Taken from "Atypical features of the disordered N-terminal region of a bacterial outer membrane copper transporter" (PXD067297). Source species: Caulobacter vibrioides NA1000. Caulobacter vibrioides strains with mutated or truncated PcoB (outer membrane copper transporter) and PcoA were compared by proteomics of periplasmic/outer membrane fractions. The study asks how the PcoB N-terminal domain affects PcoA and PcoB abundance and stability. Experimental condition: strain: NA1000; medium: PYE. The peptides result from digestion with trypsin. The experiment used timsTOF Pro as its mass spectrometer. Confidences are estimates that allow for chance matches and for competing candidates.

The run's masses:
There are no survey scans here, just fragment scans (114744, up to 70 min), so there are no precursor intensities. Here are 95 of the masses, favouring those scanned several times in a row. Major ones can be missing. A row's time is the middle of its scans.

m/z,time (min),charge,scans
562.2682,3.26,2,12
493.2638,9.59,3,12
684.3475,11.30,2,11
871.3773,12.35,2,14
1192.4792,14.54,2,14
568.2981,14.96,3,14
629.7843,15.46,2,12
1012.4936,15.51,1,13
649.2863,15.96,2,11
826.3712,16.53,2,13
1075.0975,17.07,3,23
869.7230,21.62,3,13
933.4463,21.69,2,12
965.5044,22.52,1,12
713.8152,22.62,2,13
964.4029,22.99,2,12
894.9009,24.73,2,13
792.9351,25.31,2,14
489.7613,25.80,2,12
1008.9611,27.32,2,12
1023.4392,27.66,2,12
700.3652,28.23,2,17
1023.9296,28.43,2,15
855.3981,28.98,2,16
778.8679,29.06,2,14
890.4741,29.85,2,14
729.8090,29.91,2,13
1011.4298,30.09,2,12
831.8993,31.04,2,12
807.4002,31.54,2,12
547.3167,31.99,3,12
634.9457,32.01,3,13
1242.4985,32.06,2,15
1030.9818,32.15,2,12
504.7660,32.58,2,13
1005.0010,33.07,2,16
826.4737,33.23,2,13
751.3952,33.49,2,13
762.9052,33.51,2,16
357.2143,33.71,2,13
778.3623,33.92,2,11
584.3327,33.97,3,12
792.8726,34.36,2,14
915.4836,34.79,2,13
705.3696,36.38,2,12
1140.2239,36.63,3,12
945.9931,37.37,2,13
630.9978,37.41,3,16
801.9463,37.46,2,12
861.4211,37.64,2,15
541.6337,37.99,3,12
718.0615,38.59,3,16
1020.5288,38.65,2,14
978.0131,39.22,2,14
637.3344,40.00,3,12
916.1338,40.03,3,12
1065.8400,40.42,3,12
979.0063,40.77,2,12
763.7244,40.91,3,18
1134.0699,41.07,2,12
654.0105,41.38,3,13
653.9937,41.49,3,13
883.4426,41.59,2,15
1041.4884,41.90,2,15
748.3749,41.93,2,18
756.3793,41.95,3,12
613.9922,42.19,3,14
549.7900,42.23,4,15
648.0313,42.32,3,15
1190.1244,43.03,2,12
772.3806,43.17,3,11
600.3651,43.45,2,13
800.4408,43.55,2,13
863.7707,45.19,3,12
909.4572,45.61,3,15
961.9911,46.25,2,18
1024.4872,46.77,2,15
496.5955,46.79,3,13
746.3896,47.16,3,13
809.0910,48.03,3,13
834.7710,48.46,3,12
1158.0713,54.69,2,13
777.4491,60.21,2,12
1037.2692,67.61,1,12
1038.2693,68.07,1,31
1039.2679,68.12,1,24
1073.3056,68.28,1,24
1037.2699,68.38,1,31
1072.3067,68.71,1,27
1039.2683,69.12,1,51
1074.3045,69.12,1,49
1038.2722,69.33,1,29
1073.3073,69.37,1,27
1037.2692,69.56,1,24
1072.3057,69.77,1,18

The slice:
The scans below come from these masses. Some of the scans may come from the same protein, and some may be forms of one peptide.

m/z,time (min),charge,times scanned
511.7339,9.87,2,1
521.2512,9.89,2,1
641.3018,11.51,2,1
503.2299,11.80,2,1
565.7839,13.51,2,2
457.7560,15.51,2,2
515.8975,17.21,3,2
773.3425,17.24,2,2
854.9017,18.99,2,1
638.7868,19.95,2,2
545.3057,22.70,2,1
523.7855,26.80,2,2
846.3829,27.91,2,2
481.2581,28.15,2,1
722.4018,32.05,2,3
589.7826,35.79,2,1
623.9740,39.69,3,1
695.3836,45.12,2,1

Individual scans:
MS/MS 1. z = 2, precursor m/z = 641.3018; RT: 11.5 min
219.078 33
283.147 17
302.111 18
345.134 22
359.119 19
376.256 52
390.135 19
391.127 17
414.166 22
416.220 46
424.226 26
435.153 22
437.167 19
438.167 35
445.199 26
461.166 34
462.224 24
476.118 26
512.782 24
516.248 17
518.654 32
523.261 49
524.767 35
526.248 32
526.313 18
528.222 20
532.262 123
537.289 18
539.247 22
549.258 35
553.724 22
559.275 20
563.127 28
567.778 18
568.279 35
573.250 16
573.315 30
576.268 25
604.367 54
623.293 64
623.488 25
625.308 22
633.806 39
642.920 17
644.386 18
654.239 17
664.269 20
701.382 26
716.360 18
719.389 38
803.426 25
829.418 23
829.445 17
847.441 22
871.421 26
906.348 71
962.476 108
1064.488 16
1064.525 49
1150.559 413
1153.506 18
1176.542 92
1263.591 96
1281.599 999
Matched peaks:
| m/z | ion |
|---|---|
| 219.078 | b2 |
| 359.119 | DQD internal |
| 376.256 | y3 |
| 424.226 | y7(2+) |
| 435.153 | b4 |
| 523.261 | y9-18(2+) |
| 532.262 | y9(2+) |
| 604.367 | y5 |
| 701.382 | y6-18 |
| 719.389 | y6 |
| 829.445 | y7-18 |
| 847.441 | y7 |
| 906.348 | b8 |
| 962.476 | y8 |
| 1150.559 | y10 |
| 1281.599 | precursor |
What it could be: {"MSTDQDLDTKK": "very high"}
Source protein: Oxygen-dependent coproporphyrinogen-III oxidase (hemF, B8GZX1)

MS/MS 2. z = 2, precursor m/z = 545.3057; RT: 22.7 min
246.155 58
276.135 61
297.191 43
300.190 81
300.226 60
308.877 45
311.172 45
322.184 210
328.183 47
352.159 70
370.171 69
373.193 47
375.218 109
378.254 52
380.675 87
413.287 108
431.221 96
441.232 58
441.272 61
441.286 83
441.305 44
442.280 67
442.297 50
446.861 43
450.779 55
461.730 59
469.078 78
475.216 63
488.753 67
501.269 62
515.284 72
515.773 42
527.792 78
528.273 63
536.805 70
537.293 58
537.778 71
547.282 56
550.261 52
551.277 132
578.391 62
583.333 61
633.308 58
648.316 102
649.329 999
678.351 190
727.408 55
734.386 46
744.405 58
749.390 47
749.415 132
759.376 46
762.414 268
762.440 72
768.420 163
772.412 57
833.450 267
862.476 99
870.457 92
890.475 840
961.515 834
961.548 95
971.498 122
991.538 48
Matched peaks:
| m/z | ion |
|---|---|
| 311.172 | b4-17 |
| 322.184 | y2 |
| 373.193 | y6-17(2+) |
| 413.287 | a5 |
| 441.232 | LPTE internal |
| 441.286 | b5 |
| 475.216 | PTEF internal |
| 649.329 | y5 |
| 744.405 | y6-18 |
| 762.414 | y6 |
| 768.420 | b8 |
| 833.450 | y7 |
| 890.475 | y8 |
| 961.515 | y9 |
What it could be: {"KAGALPTEFR": "very high"}
Source protein: DUF2272 domain-containing protein (CCNA_02831, A0A0H3CA37)

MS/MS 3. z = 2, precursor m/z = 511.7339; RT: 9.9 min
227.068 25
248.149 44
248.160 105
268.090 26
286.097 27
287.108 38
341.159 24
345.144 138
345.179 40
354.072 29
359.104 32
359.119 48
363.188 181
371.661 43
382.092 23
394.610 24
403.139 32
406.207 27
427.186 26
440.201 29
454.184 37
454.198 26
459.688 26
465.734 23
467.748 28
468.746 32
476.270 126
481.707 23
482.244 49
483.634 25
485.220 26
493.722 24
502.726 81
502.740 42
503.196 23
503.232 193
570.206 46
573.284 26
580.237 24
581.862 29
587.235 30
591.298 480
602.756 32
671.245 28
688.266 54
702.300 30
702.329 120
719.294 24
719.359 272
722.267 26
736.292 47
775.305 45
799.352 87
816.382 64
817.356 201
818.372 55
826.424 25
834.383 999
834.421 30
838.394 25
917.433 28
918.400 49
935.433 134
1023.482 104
Matched peaks:
| m/z | ion |
|---|---|
| 248.160 | y2 |
| 345.179 | y3-18 |
| 359.119 | DQD internal |
| 363.188 | y3 |
| 476.270 | y4 |
| 502.726 | precursor-18(2+) |
| 573.284 | y5-18 |
| 591.298 | y5 |
| 702.329 | y6-17 |
| 719.359 | y6 |
| 775.305 | b7 |
| 816.382 | y7-18 |
| 817.356 | y7-17 |
| 834.383 | y7 |
| 917.433 | y8-18 |
| 918.400 | y8-17 |
| 935.433 | y8 |
What it could be: {"STDQDLDTK": "very high"}
Source protein: Oxygen-dependent coproporphyrinogen-III oxidase (hemF, B8GZX1)

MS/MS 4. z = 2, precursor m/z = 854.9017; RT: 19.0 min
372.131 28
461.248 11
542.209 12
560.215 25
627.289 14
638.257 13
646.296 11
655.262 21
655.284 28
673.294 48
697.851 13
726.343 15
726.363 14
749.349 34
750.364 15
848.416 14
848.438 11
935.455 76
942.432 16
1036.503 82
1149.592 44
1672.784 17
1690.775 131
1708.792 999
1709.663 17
Matched peaks:
| m/z | ion |
|---|---|
| 372.131 | b3 |
| 461.248 | y4 |
| 542.209 | b5-18 |
| 560.215 | b5 |
| 655.284 | b6-18 |
| 673.294 | b6 |
| 726.363 | y14(2+) |
| 749.349 | y7 |
| 848.416 | y8 |
| 935.455 | y9 |
| 942.432 | b9-18 |
| 1036.503 | y10 |
| 1149.592 | y11 |
| 1708.792 | precursor |
What it could be: {"C(cam)PNSTITSVSNSASQR": "very high"}
Source protein: Cyclopropane fatty acid synthase-like protein (CCNA_02684, A0A0H3CCT6)

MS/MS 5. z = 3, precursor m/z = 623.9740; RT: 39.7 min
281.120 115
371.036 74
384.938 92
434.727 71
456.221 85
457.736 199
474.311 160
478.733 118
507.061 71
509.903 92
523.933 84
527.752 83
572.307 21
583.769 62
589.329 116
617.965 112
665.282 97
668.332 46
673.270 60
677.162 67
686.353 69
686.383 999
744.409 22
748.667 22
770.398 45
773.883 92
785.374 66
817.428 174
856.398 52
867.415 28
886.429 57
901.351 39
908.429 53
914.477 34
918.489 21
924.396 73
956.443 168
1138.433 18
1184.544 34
Matched peaks:
| m/z | ion |
|---|---|
| 457.736 | y8(2+) |
| 474.311 | y4 |
| 478.733 | b9(2+) |
| 572.307 | y5-17 |
| 583.769 | b11-18(2+) |
| 589.329 | y5 |
| 617.965 | precursor-18(3+) |
| 686.383 | y6 |
| 770.398 | b7 |
| 817.428 | y7 |
| 867.415 | b8-18 |
| 914.477 | y8 |
| 956.443 | b9 |
| 1184.544 | b11 |
What it could be: {"TAIHAFEDAPMPDLVSR": "high"}
Source protein: Cyclopropane fatty acid synthase-like protein (CCNA_02684, A0A0H3CCT6)

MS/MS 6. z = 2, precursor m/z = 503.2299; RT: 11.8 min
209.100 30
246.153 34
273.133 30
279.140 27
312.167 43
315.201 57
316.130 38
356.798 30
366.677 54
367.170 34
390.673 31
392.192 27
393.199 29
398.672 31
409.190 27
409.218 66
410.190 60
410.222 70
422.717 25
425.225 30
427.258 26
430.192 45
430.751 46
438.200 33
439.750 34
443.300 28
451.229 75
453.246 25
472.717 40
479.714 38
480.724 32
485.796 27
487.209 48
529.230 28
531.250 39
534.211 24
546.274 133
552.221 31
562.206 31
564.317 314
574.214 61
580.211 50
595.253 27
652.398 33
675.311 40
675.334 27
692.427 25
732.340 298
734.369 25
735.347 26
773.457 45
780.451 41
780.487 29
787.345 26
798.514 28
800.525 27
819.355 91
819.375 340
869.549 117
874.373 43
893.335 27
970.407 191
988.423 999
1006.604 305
Matched peaks:
| m/z | ion |
|---|---|
| 246.153 | y2 |
| 366.677 | y6(2+) |
| 392.192 | y3-17 |
| 409.218 | y3 |
| 410.190 | y7(2+) |
| 546.274 | y4 |
| 675.311 | y5 |
| 732.340 | y6 |
| 819.375 | y7 |
What it could be: {"WSGEHYAR": "very high"}
Source protein: Cyclopropane fatty acid synthase-like protein (CCNA_02684, A0A0H3CCT6)

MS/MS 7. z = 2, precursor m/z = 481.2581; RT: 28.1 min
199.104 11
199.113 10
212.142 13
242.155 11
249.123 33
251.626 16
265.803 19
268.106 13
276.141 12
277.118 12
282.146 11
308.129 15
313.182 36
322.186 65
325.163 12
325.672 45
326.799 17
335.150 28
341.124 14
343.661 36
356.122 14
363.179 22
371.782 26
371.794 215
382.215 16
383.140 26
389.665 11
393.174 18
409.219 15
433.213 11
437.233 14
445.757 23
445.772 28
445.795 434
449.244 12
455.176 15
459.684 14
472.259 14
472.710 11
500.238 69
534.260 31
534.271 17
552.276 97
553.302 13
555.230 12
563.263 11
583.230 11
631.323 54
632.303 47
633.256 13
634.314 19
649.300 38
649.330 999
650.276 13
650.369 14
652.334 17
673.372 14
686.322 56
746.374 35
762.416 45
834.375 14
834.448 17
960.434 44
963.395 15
Compared with scan 2, the neutral mass is about 128.10 Da lighter. Recurring here: that scan's y2, y5 and y6. Shifted by that mass: scan 2's b5 to 313.182 (b4 here).
Matched peaks:
| m/z | ion |
|---|---|
| 249.123 | EF-28 internal |
| 277.118 | EF internal |
| 313.182 | b4 |
| 322.186 | y2 |
| 325.163 | y5(2+) |
| 433.213 | y3-18 |
| 437.233 | y8-17(2+) |
| 472.259 | precursor-18(2+) |
| 534.271 | y4-18 |
| 552.276 | y4 |
| 631.323 | y5-18 |
| 632.303 | y5-17 |
| 649.330 | y5 |
| 762.416 | y6 |
What it could be: {"AGALPTEFR": "very high"}
Source protein: DUF2272 domain-containing protein (CCNA_02831, A0A0H3CA37)

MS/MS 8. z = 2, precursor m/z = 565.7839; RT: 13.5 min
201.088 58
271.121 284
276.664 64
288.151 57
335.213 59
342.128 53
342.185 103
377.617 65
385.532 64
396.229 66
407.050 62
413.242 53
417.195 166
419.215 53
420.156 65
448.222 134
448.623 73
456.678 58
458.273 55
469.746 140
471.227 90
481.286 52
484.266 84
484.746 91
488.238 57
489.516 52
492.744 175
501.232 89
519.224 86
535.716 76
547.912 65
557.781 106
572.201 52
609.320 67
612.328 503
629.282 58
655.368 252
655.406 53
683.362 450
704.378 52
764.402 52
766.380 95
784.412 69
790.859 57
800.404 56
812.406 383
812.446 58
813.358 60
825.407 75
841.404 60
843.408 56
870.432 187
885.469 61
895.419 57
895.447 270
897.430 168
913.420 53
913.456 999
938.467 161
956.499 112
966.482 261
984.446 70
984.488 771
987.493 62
Matched peaks:
| m/z | ion |
|---|---|
| 201.088 | y2-17 |
| 271.121 | b2-17 |
| 288.151 | b2 |
| 342.185 | b6(2+) |
| 448.222 | b8-18(2+) |
| 481.286 | RPVQ internal |
| 484.266 | b4 |
| 492.744 | b9(2+) |
| 501.232 | y5-18 |
| 612.328 | b5 |
| 629.282 | y6-18 |
| 655.368 | a6 |
| 683.362 | b6 |
| 784.412 | a7 |
| 812.406 | b7 |
| 825.407 | y8-18 |
| 843.408 | y8 |
| 895.447 | b8-18 |
| 913.456 | b8 |
| 956.499 | a9 |
| 966.482 | b9-18 |
| 984.488 | b9 |
What it could be: {"MRPVQAETAQ": "very high"}
Source protein: Cyclopropane fatty acid synthase-like protein (CCNA_02684, A0A0H3CCT6)

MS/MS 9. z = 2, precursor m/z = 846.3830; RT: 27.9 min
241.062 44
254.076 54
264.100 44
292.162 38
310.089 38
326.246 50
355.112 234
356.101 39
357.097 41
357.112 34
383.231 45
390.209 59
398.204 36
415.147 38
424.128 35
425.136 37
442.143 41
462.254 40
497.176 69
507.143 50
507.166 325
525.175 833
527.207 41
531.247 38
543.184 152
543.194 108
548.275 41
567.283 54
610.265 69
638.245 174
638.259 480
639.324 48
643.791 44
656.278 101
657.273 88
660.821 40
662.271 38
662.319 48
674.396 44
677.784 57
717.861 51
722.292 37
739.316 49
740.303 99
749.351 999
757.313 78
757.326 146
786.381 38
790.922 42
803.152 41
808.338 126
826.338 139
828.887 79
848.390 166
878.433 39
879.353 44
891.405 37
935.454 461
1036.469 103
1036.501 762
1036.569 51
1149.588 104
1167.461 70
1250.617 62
Relative to scan 4, the neutral mass is about 17.04 Da lighter. Shared peaks include that scan's y7, y9, y10 and y11. Shifted by that mass: that scan's b5 to 543.184.
Matched peaks:
| m/z | ion |
|---|---|
| 241.062 | b2 |
| 355.112 | b3 |
| 390.209 | y3 |
| 424.128 | b4-18 |
| 442.143 | b4 |
| 525.175 | b5-18 |
| 531.247 | y5-17 |
| 543.184 | b5 |
| 548.275 | y5 |
| 638.259 | b6-18 |
| 656.278 | b6 |
| 660.821 | y13-17(2+) |
| 662.319 | y6 |
| 739.316 | b7-18 |
| 740.303 | b7-17 |
| 749.351 | y7 |
| 757.313 | b7 |
| 826.338 | b8-18 |
| 935.454 | y9 |
| 1036.501 | y10 |
| 1149.588 | y11 |
| 1250.617 | y12 |
What it could be: {"C(pyrocam)PNSTITSVSNSASQR": "moderate"}
Source protein: Cyclopropane fatty acid synthase-like protein (CCNA_02684, A0A0H3CCT6), if the peptide is right

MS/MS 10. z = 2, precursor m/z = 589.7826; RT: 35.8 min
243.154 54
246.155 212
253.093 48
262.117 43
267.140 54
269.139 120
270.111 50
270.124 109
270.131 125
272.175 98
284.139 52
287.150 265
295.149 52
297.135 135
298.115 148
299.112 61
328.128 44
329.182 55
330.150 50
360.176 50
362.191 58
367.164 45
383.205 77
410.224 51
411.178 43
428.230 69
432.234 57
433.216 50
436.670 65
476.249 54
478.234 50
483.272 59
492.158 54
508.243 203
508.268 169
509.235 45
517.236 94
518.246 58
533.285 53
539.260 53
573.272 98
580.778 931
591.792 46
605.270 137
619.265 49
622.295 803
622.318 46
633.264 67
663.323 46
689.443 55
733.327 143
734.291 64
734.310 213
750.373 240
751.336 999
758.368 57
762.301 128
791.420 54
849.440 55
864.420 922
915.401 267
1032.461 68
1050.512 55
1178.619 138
Matched peaks:
| m/z | ion |
|---|---|
| 246.155 | y2 |
| 262.117 | NF internal |
| 287.150 | a2 |
| 297.135 | b2-18 |
| 298.115 | b2-17 |
| 367.164 | y6-18(2+) |
| 410.224 | b3-18 |
| 428.230 | b3 |
| 508.243 | y4 |
| 517.236 | y8-17(2+) |
| 539.260 | b4-18 |
| 580.778 | precursor-18(2+) |
| 605.270 | y5-17 |
| 622.295 | y5 |
| 733.327 | y6-18 |
| 734.310 | y6-17 |
| 751.336 | y6 |
| 864.420 | y7 |
| 915.401 | b7-18 |
| 1050.512 | y8 |
What it could be: {"QWLENFDAR": "very high"}
Source protein: Cyclopropane fatty acid synthase-like protein (CCNA_02684, A0A0H3CCT6)

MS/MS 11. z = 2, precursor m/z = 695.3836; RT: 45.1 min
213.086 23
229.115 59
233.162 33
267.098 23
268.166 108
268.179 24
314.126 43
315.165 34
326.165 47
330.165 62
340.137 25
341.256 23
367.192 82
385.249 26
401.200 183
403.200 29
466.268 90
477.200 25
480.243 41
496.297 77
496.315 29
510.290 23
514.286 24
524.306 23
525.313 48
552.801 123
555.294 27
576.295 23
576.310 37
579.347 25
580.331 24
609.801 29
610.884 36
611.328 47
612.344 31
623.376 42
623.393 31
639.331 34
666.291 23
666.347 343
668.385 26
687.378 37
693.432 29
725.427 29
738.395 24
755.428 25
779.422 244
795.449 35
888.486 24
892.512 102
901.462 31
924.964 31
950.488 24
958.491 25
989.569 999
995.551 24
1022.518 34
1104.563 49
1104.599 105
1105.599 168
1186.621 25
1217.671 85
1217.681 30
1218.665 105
Matched peaks:
| m/z | ion |
|---|---|
| 213.086 | DP internal |
| 229.115 | ID internal |
| 268.166 | b3-18 |
| 330.165 | TID internal |
| 367.192 | y3 |
| 401.200 | b4 |
| 466.268 | y4 |
| 480.243 | b5-18 |
| 524.306 | PILAE internal |
| 552.801 | y10(2+) |
| 611.328 | b6 |
| 623.376 | PILAEV internal |
| 666.347 | y6 |
| 779.422 | y7 |
| 795.449 | b8 |
| 892.512 | y8 |
| 989.569 | y9 |
| 1104.599 | y10 |
| 1186.621 | b11 |
| 1217.681 | y11 |
What it could be: {"ATIDPILAEVYGK": "very high"}
Source protein: Cyclopropane fatty acid synthase-like protein (CCNA_02684, A0A0H3CCT6)

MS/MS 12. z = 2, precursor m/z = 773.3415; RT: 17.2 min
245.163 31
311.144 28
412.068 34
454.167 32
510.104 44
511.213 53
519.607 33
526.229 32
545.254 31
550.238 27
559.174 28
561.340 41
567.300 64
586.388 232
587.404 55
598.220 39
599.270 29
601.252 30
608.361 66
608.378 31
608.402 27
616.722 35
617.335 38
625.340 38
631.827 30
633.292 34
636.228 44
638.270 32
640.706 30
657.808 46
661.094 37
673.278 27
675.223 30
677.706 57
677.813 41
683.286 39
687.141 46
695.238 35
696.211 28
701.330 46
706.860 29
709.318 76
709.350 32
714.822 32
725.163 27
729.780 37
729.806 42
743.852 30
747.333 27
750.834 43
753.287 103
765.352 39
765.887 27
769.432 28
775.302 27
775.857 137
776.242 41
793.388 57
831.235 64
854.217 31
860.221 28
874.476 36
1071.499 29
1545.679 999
Matched peaks:
| m/z | ion |
|---|---|
| 567.300 | y4 |
| 638.270 | b5 |
| 657.808 | y10(2+) |
| 753.287 | b6 |
| 793.388 | y6 |
| 1071.499 | y8 |
| 1545.679 | precursor |
What it could be: {"AC(cam)DKYDPEWHPK": "high"}
Source protein: Oxygen-dependent coproporphyrinogen-III oxidase (hemF, B8GZX1)

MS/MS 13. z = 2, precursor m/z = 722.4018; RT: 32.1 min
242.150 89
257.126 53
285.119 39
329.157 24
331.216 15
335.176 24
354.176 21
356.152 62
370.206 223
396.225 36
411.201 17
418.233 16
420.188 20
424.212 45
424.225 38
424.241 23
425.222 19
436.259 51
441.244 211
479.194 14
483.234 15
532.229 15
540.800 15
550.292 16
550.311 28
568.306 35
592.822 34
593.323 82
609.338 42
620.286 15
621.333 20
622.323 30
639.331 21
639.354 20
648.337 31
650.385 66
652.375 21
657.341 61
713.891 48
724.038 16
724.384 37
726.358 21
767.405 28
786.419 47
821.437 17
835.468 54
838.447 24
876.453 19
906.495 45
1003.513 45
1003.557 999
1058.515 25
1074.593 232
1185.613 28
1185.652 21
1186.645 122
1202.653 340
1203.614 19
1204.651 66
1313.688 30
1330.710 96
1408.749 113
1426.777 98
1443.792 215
Matched peaks:
| m/z | ion |
|---|---|
| 242.150 | b2 |
| 257.126 | QQ internal |
| 354.176 | APAN internal |
| 370.206 | b3 |
| 418.233 | y8(2+) |
| 424.225 | b4-17 |
| 436.259 | y4 |
| 441.244 | b4 |
| 568.306 | PANATL internal |
| 592.822 | y12-18(2+) |
| 593.323 | y12-17(2+) |
| 609.338 | b6 |
| 650.385 | y6 |
| 657.341 | y13-17(2+) |
| 713.891 | precursor-17(2+) |
| 835.468 | y8 |
| 906.495 | y9 |
| 1003.557 | y10 |
| 1074.593 | y11 |
| 1185.613 | y12-17 |
| 1202.653 | y12 |
| 1313.688 | y13-17 |
| 1330.710 | y13 |
| 1443.792 | precursor |
What it could be: {"LQQAPANATLAFAK": "very high"}
Source protein: Cyclopropane fatty acid synthase-like protein (CCNA_02684, A0A0H3CCT6)

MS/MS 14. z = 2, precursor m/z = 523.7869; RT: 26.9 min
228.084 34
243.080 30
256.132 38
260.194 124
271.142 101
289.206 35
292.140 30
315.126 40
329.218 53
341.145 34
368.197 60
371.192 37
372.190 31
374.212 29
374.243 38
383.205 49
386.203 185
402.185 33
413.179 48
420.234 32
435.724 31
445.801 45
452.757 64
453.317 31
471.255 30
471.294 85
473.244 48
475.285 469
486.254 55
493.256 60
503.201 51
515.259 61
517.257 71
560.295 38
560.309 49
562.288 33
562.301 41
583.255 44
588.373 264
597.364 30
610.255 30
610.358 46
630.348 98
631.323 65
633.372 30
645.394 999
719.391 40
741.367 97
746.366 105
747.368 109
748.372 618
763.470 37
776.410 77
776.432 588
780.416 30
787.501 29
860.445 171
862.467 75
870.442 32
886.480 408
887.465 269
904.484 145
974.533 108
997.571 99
Matched peaks:
| m/z | ion |
|---|---|
| 260.194 | y2 |
| 271.142 | b3 |
| 374.243 | y3 |
| 386.203 | GLTN internal |
| 402.185 | b4 |
| 452.757 | y8(2+) |
| 475.285 | y4 |
| 588.373 | y5 |
| 645.394 | y6 |
| 776.432 | y7 |
| 886.480 | y8-18 |
| 887.465 | y8-17 |
| 904.484 | y8 |
What it could be: {"AAQMGLTNLK": "very high"}
Source protein: Cyclopropane fatty acid synthase-like protein (CCNA_02684, A0A0H3CCT6)

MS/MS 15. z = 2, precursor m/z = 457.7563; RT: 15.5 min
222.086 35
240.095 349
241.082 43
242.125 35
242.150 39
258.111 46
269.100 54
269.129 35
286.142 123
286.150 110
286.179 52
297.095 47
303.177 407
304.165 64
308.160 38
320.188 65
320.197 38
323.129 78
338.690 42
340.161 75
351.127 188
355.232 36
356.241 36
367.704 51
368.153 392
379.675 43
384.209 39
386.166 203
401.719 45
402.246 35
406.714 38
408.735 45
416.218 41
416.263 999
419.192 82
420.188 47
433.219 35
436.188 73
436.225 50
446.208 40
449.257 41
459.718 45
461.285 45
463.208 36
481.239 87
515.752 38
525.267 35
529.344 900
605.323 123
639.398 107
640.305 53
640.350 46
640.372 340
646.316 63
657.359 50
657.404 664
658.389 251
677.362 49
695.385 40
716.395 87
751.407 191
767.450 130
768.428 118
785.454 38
Matched peaks:
| m/z | ion |
|---|---|
| 240.095 | b2-18 |
| 241.082 | b2-17 |
| 242.150 | QL internal |
| 258.111 | b2 |
| 286.150 | y2-17 |
| 303.177 | y2 |
| 355.232 | QLI internal |
| 368.153 | b3-18 |
| 386.166 | b3 |
| 416.263 | y3 |
| 481.239 | b4-18 |
| 529.344 | y4 |
| 640.372 | y5-17 |
| 657.404 | y5 |
| 768.428 | y6-17 |
| 785.454 | y6 |
What it could be: {"EQQLIQR": "very high"}
Source protein: Oxygen-dependent coproporphyrinogen-III oxidase (hemF, B8GZX1)

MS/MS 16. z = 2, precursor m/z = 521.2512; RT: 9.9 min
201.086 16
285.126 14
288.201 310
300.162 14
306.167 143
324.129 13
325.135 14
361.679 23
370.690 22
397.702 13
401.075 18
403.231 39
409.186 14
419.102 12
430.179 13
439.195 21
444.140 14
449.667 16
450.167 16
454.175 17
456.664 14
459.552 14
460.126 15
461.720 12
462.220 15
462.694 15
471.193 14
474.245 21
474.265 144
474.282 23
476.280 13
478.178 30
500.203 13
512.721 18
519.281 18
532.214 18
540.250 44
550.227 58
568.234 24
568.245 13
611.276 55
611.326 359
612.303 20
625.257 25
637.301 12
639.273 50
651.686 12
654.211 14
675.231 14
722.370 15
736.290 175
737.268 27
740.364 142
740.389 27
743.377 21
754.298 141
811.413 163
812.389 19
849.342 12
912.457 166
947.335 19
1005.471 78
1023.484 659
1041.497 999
Matched peaks:
| m/z | ion |
|---|---|
| 201.086 | AE internal |
| 288.201 | y2 |
| 306.167 | y5(2+) |
| 324.129 | HAD internal |
| 361.679 | y6-18(2+) |
| 370.690 | y6(2+) |
| 403.231 | y3 |
| 409.186 | AEHA internal |
| 439.195 | TAEH internal |
| 474.265 | y4 |
| 550.227 | b5-18 |
| 568.234 | b5 |
| 611.276 | a6 |
| 611.326 | y5 |
| 639.273 | b6 |
| 722.370 | y6-18 |
| 736.290 | b7-18 |
| 740.364 | y6 |
| 754.298 | b7 |
| 811.413 | y7 |
| 912.457 | y8 |
| 1041.497 | precursor |
What it could be: {"ETAEHADLR": "very high"}
Source protein: Cyclopropane fatty acid synthase-like protein (CCNA_02684, A0A0H3CCT6)

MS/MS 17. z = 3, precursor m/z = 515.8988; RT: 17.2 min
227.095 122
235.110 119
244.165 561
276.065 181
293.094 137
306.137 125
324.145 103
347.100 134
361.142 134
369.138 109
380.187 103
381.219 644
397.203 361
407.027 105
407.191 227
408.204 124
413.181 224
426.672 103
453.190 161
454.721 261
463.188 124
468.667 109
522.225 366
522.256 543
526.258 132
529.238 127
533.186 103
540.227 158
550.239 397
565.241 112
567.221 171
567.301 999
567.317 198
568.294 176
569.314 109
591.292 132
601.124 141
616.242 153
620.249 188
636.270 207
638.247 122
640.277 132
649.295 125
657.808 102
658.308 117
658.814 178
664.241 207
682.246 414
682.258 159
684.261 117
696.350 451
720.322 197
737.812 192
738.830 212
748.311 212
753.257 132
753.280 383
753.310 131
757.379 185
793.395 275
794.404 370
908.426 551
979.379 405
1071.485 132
The same neutral mass as scan 12, in a different charge state and at about the same time. Shared peaks include scan 12's b6, y4, y6, y8 and y10(2+).
Matched peaks:
| m/z | ion |
|---|---|
| 244.165 | y2 |
| 276.065 | C(cam)D internal |
| 324.145 | WH internal |
| 347.100 | b3 |
| 381.219 | y3 |
| 397.203 | y6(2+) |
| 407.191 | DKY internal |
| 413.181 | PEW internal |
| 454.721 | y7(2+) |
| 550.239 | PEWH internal |
| 567.221 | C(cam)DKY internal |
| 567.301 | y4 |
| 591.292 | y9-18(2+) |
| 620.249 | b5-18 |
| 649.295 | y10-17(2+) |
| 657.808 | y10(2+) |
| 658.308 | y10(2+) iso1 |
| 658.814 | y10(2+) iso2 |
| 696.350 | y5 |
| 737.812 | y11(2+) |
| 753.280 | b6 |
| 793.395 | y6 |
| 908.426 | y7 |
| 979.379 | b8 |
| 1071.485 | y8 |
What it could be: {"AC(cam)DKYDPEWHPK": "very high"}
Source protein: Oxygen-dependent coproporphyrinogen-III oxidase (hemF, B8GZX1)

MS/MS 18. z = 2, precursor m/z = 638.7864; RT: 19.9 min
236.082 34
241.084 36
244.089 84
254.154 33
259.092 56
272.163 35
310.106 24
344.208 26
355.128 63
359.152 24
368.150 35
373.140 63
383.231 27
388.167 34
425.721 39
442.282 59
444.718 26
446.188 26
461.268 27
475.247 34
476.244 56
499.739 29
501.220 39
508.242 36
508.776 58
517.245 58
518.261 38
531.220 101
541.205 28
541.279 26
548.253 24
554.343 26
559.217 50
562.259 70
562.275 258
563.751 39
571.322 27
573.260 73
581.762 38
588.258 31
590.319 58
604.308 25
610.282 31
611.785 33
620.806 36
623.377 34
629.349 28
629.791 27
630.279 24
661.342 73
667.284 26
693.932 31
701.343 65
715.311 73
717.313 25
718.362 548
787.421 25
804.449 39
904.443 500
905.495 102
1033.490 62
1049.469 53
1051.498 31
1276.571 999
Matched peaks:
| m/z | ion |
|---|---|
| 241.084 | EE-18 internal |
| 244.089 | b3 |
| 259.092 | EE internal |
| 355.128 | b4-18 |
| 373.140 | b4 |
| 475.247 | y3 |
| 508.242 | y8-18(2+) |
| 517.245 | y8(2+) |
| 531.220 | a5 |
| 541.205 | b5-18 |
| 559.217 | b5 |
| 562.275 | y4 |
| 573.260 | y9-17(2+) |
| 581.762 | y9(2+) |
| 610.282 | y10(2+) |
| 629.791 | precursor-18(2+) |
| 630.279 | precursor-17(2+) |
| 661.342 | y5 |
| 701.343 | y6-17 |
| 715.311 | b7 |
| 718.362 | y6 |
| 904.443 | y7 |
| 1033.490 | y8 |
| 1276.571 | precursor |
What it could be: {"GGEEWGVSHYR": "very high"}
Source protein: Cyclopropane fatty acid synthase-like protein (CCNA_02684, A0A0H3CCT6)

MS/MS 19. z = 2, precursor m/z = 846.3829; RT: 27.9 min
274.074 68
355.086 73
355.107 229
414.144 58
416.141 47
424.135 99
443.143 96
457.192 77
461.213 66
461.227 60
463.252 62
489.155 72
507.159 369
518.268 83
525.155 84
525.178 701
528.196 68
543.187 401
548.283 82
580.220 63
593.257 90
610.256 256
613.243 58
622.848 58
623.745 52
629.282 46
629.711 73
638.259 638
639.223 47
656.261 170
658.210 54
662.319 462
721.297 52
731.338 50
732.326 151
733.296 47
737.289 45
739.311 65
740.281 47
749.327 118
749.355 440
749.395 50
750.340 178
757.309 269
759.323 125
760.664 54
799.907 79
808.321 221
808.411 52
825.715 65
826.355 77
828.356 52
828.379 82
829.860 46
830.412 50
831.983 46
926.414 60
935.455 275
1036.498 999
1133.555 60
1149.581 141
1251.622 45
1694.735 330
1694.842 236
Matched peaks:
| m/z | ion |
|---|---|
| 355.107 | b3 |
| 424.135 | b4-18 |
| 525.178 | b5-18 |
| 543.187 | b5 |
| 548.283 | y5 |
| 638.259 | b6-18 |
| 656.261 | b6 |
| 662.319 | y6 |
| 731.338 | y7-18 |
| 732.326 | y7-17 |
| 739.311 | b7-18 |
| 740.281 | b7-17 |
| 749.355 | y7 |
| 757.309 | b7 |
| 830.412 | y8-18 |
| 935.455 | y9 |
| 1036.498 | y10 |
| 1149.581 | y11 |
What it could be: {"C(cam)PN(-nh3)STITSVSNSASQR": "low"}
Source protein: Cyclopropane fatty acid synthase-like protein (CCNA_02684, A0A0H3CCT6), if the peptide is right

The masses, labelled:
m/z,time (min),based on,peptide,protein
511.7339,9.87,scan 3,STDQDLDTK,hemF
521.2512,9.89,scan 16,ETAEHADLR,Cyclopropane fatty acid synthase-like protein (A0A0H3CCT6)
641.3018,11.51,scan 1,MSTDQDLDTKK,hemF
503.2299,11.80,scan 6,WSGEHYAR,Cyclopropane fatty acid synthase-like protein (A0A0H3CCT6)
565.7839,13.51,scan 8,MRPVQAETAQ,Cyclopropane fatty acid synthase-like protein (A0A0H3CCT6)
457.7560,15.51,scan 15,EQQLIQR,hemF
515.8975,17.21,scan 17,AC(cam)DKYDPEWHPK,hemF
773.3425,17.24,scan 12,AC(cam)DKYDPEWHPK,hemF
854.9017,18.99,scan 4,C(cam)PNSTITSVSNSASQR,Cyclopropane fatty acid synthase-like protein (A0A0H3CCT6)
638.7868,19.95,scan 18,GGEEWGVSHYR,Cyclopropane fatty acid synthase-like protein (A0A0H3CCT6)
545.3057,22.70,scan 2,KAGALPTEFR,DUF2272 domain-containing protein (A0A0H3CA37)
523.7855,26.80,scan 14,AAQMGLTNLK,Cyclopropane fatty acid synthase-like protein (A0A0H3CCT6)
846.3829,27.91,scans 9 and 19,C(pyrocam)PNSTITSVSNSASQR (uncertain),"Cyclopropane fatty acid synthase-like protein (A0A0H3CCT6), if the peptide is right"
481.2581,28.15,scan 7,AGALPTEFR,DUF2272 domain-containing protein (A0A0H3CA37)
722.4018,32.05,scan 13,LQQAPANATLAFAK,Cyclopropane fatty acid synthase-like protein (A0A0H3CCT6)
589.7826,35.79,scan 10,QWLENFDAR,Cyclopropane fatty acid synthase-like protein (A0A0H3CCT6)
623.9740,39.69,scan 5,TAIHAFEDAPMPDLVSR,Cyclopropane fatty acid synthase-like protein (A0A0H3CCT6)
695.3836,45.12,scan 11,ATIDPILAEVYGK,Cyclopropane fatty acid synthase-like protein (A0A0H3CCT6)

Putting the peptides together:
- Scans 1, 3, 12, 15 and 17: 4 peptides of Oxygen-dependent coproporphyrinogen-III oxidase (hemF, B8GZX1). These scans cover residues 1-11, 166-177 and 246-252 of its 290 residues.
- Scans 2 and 7: 2 peptides of DUF2272 domain-containing protein (CCNA_02831, A0A0H3CA37). These scans cover residues 62-71 of its 185 residues.
- Scans 4, 5, 6, 8, 10, 11, 13, 14, 16 and 18: 10 peptides of Cyclopropane fatty acid synthase-like protein (CCNA_02684, A0A0H3CCT6). These scans cover residues 6-22, 36-49, 107-115, 138-153, 160-169, 270-277, 281-289, 291-303 and 327-347 of its 347 residues. Scans 9 and 19 may belong here too.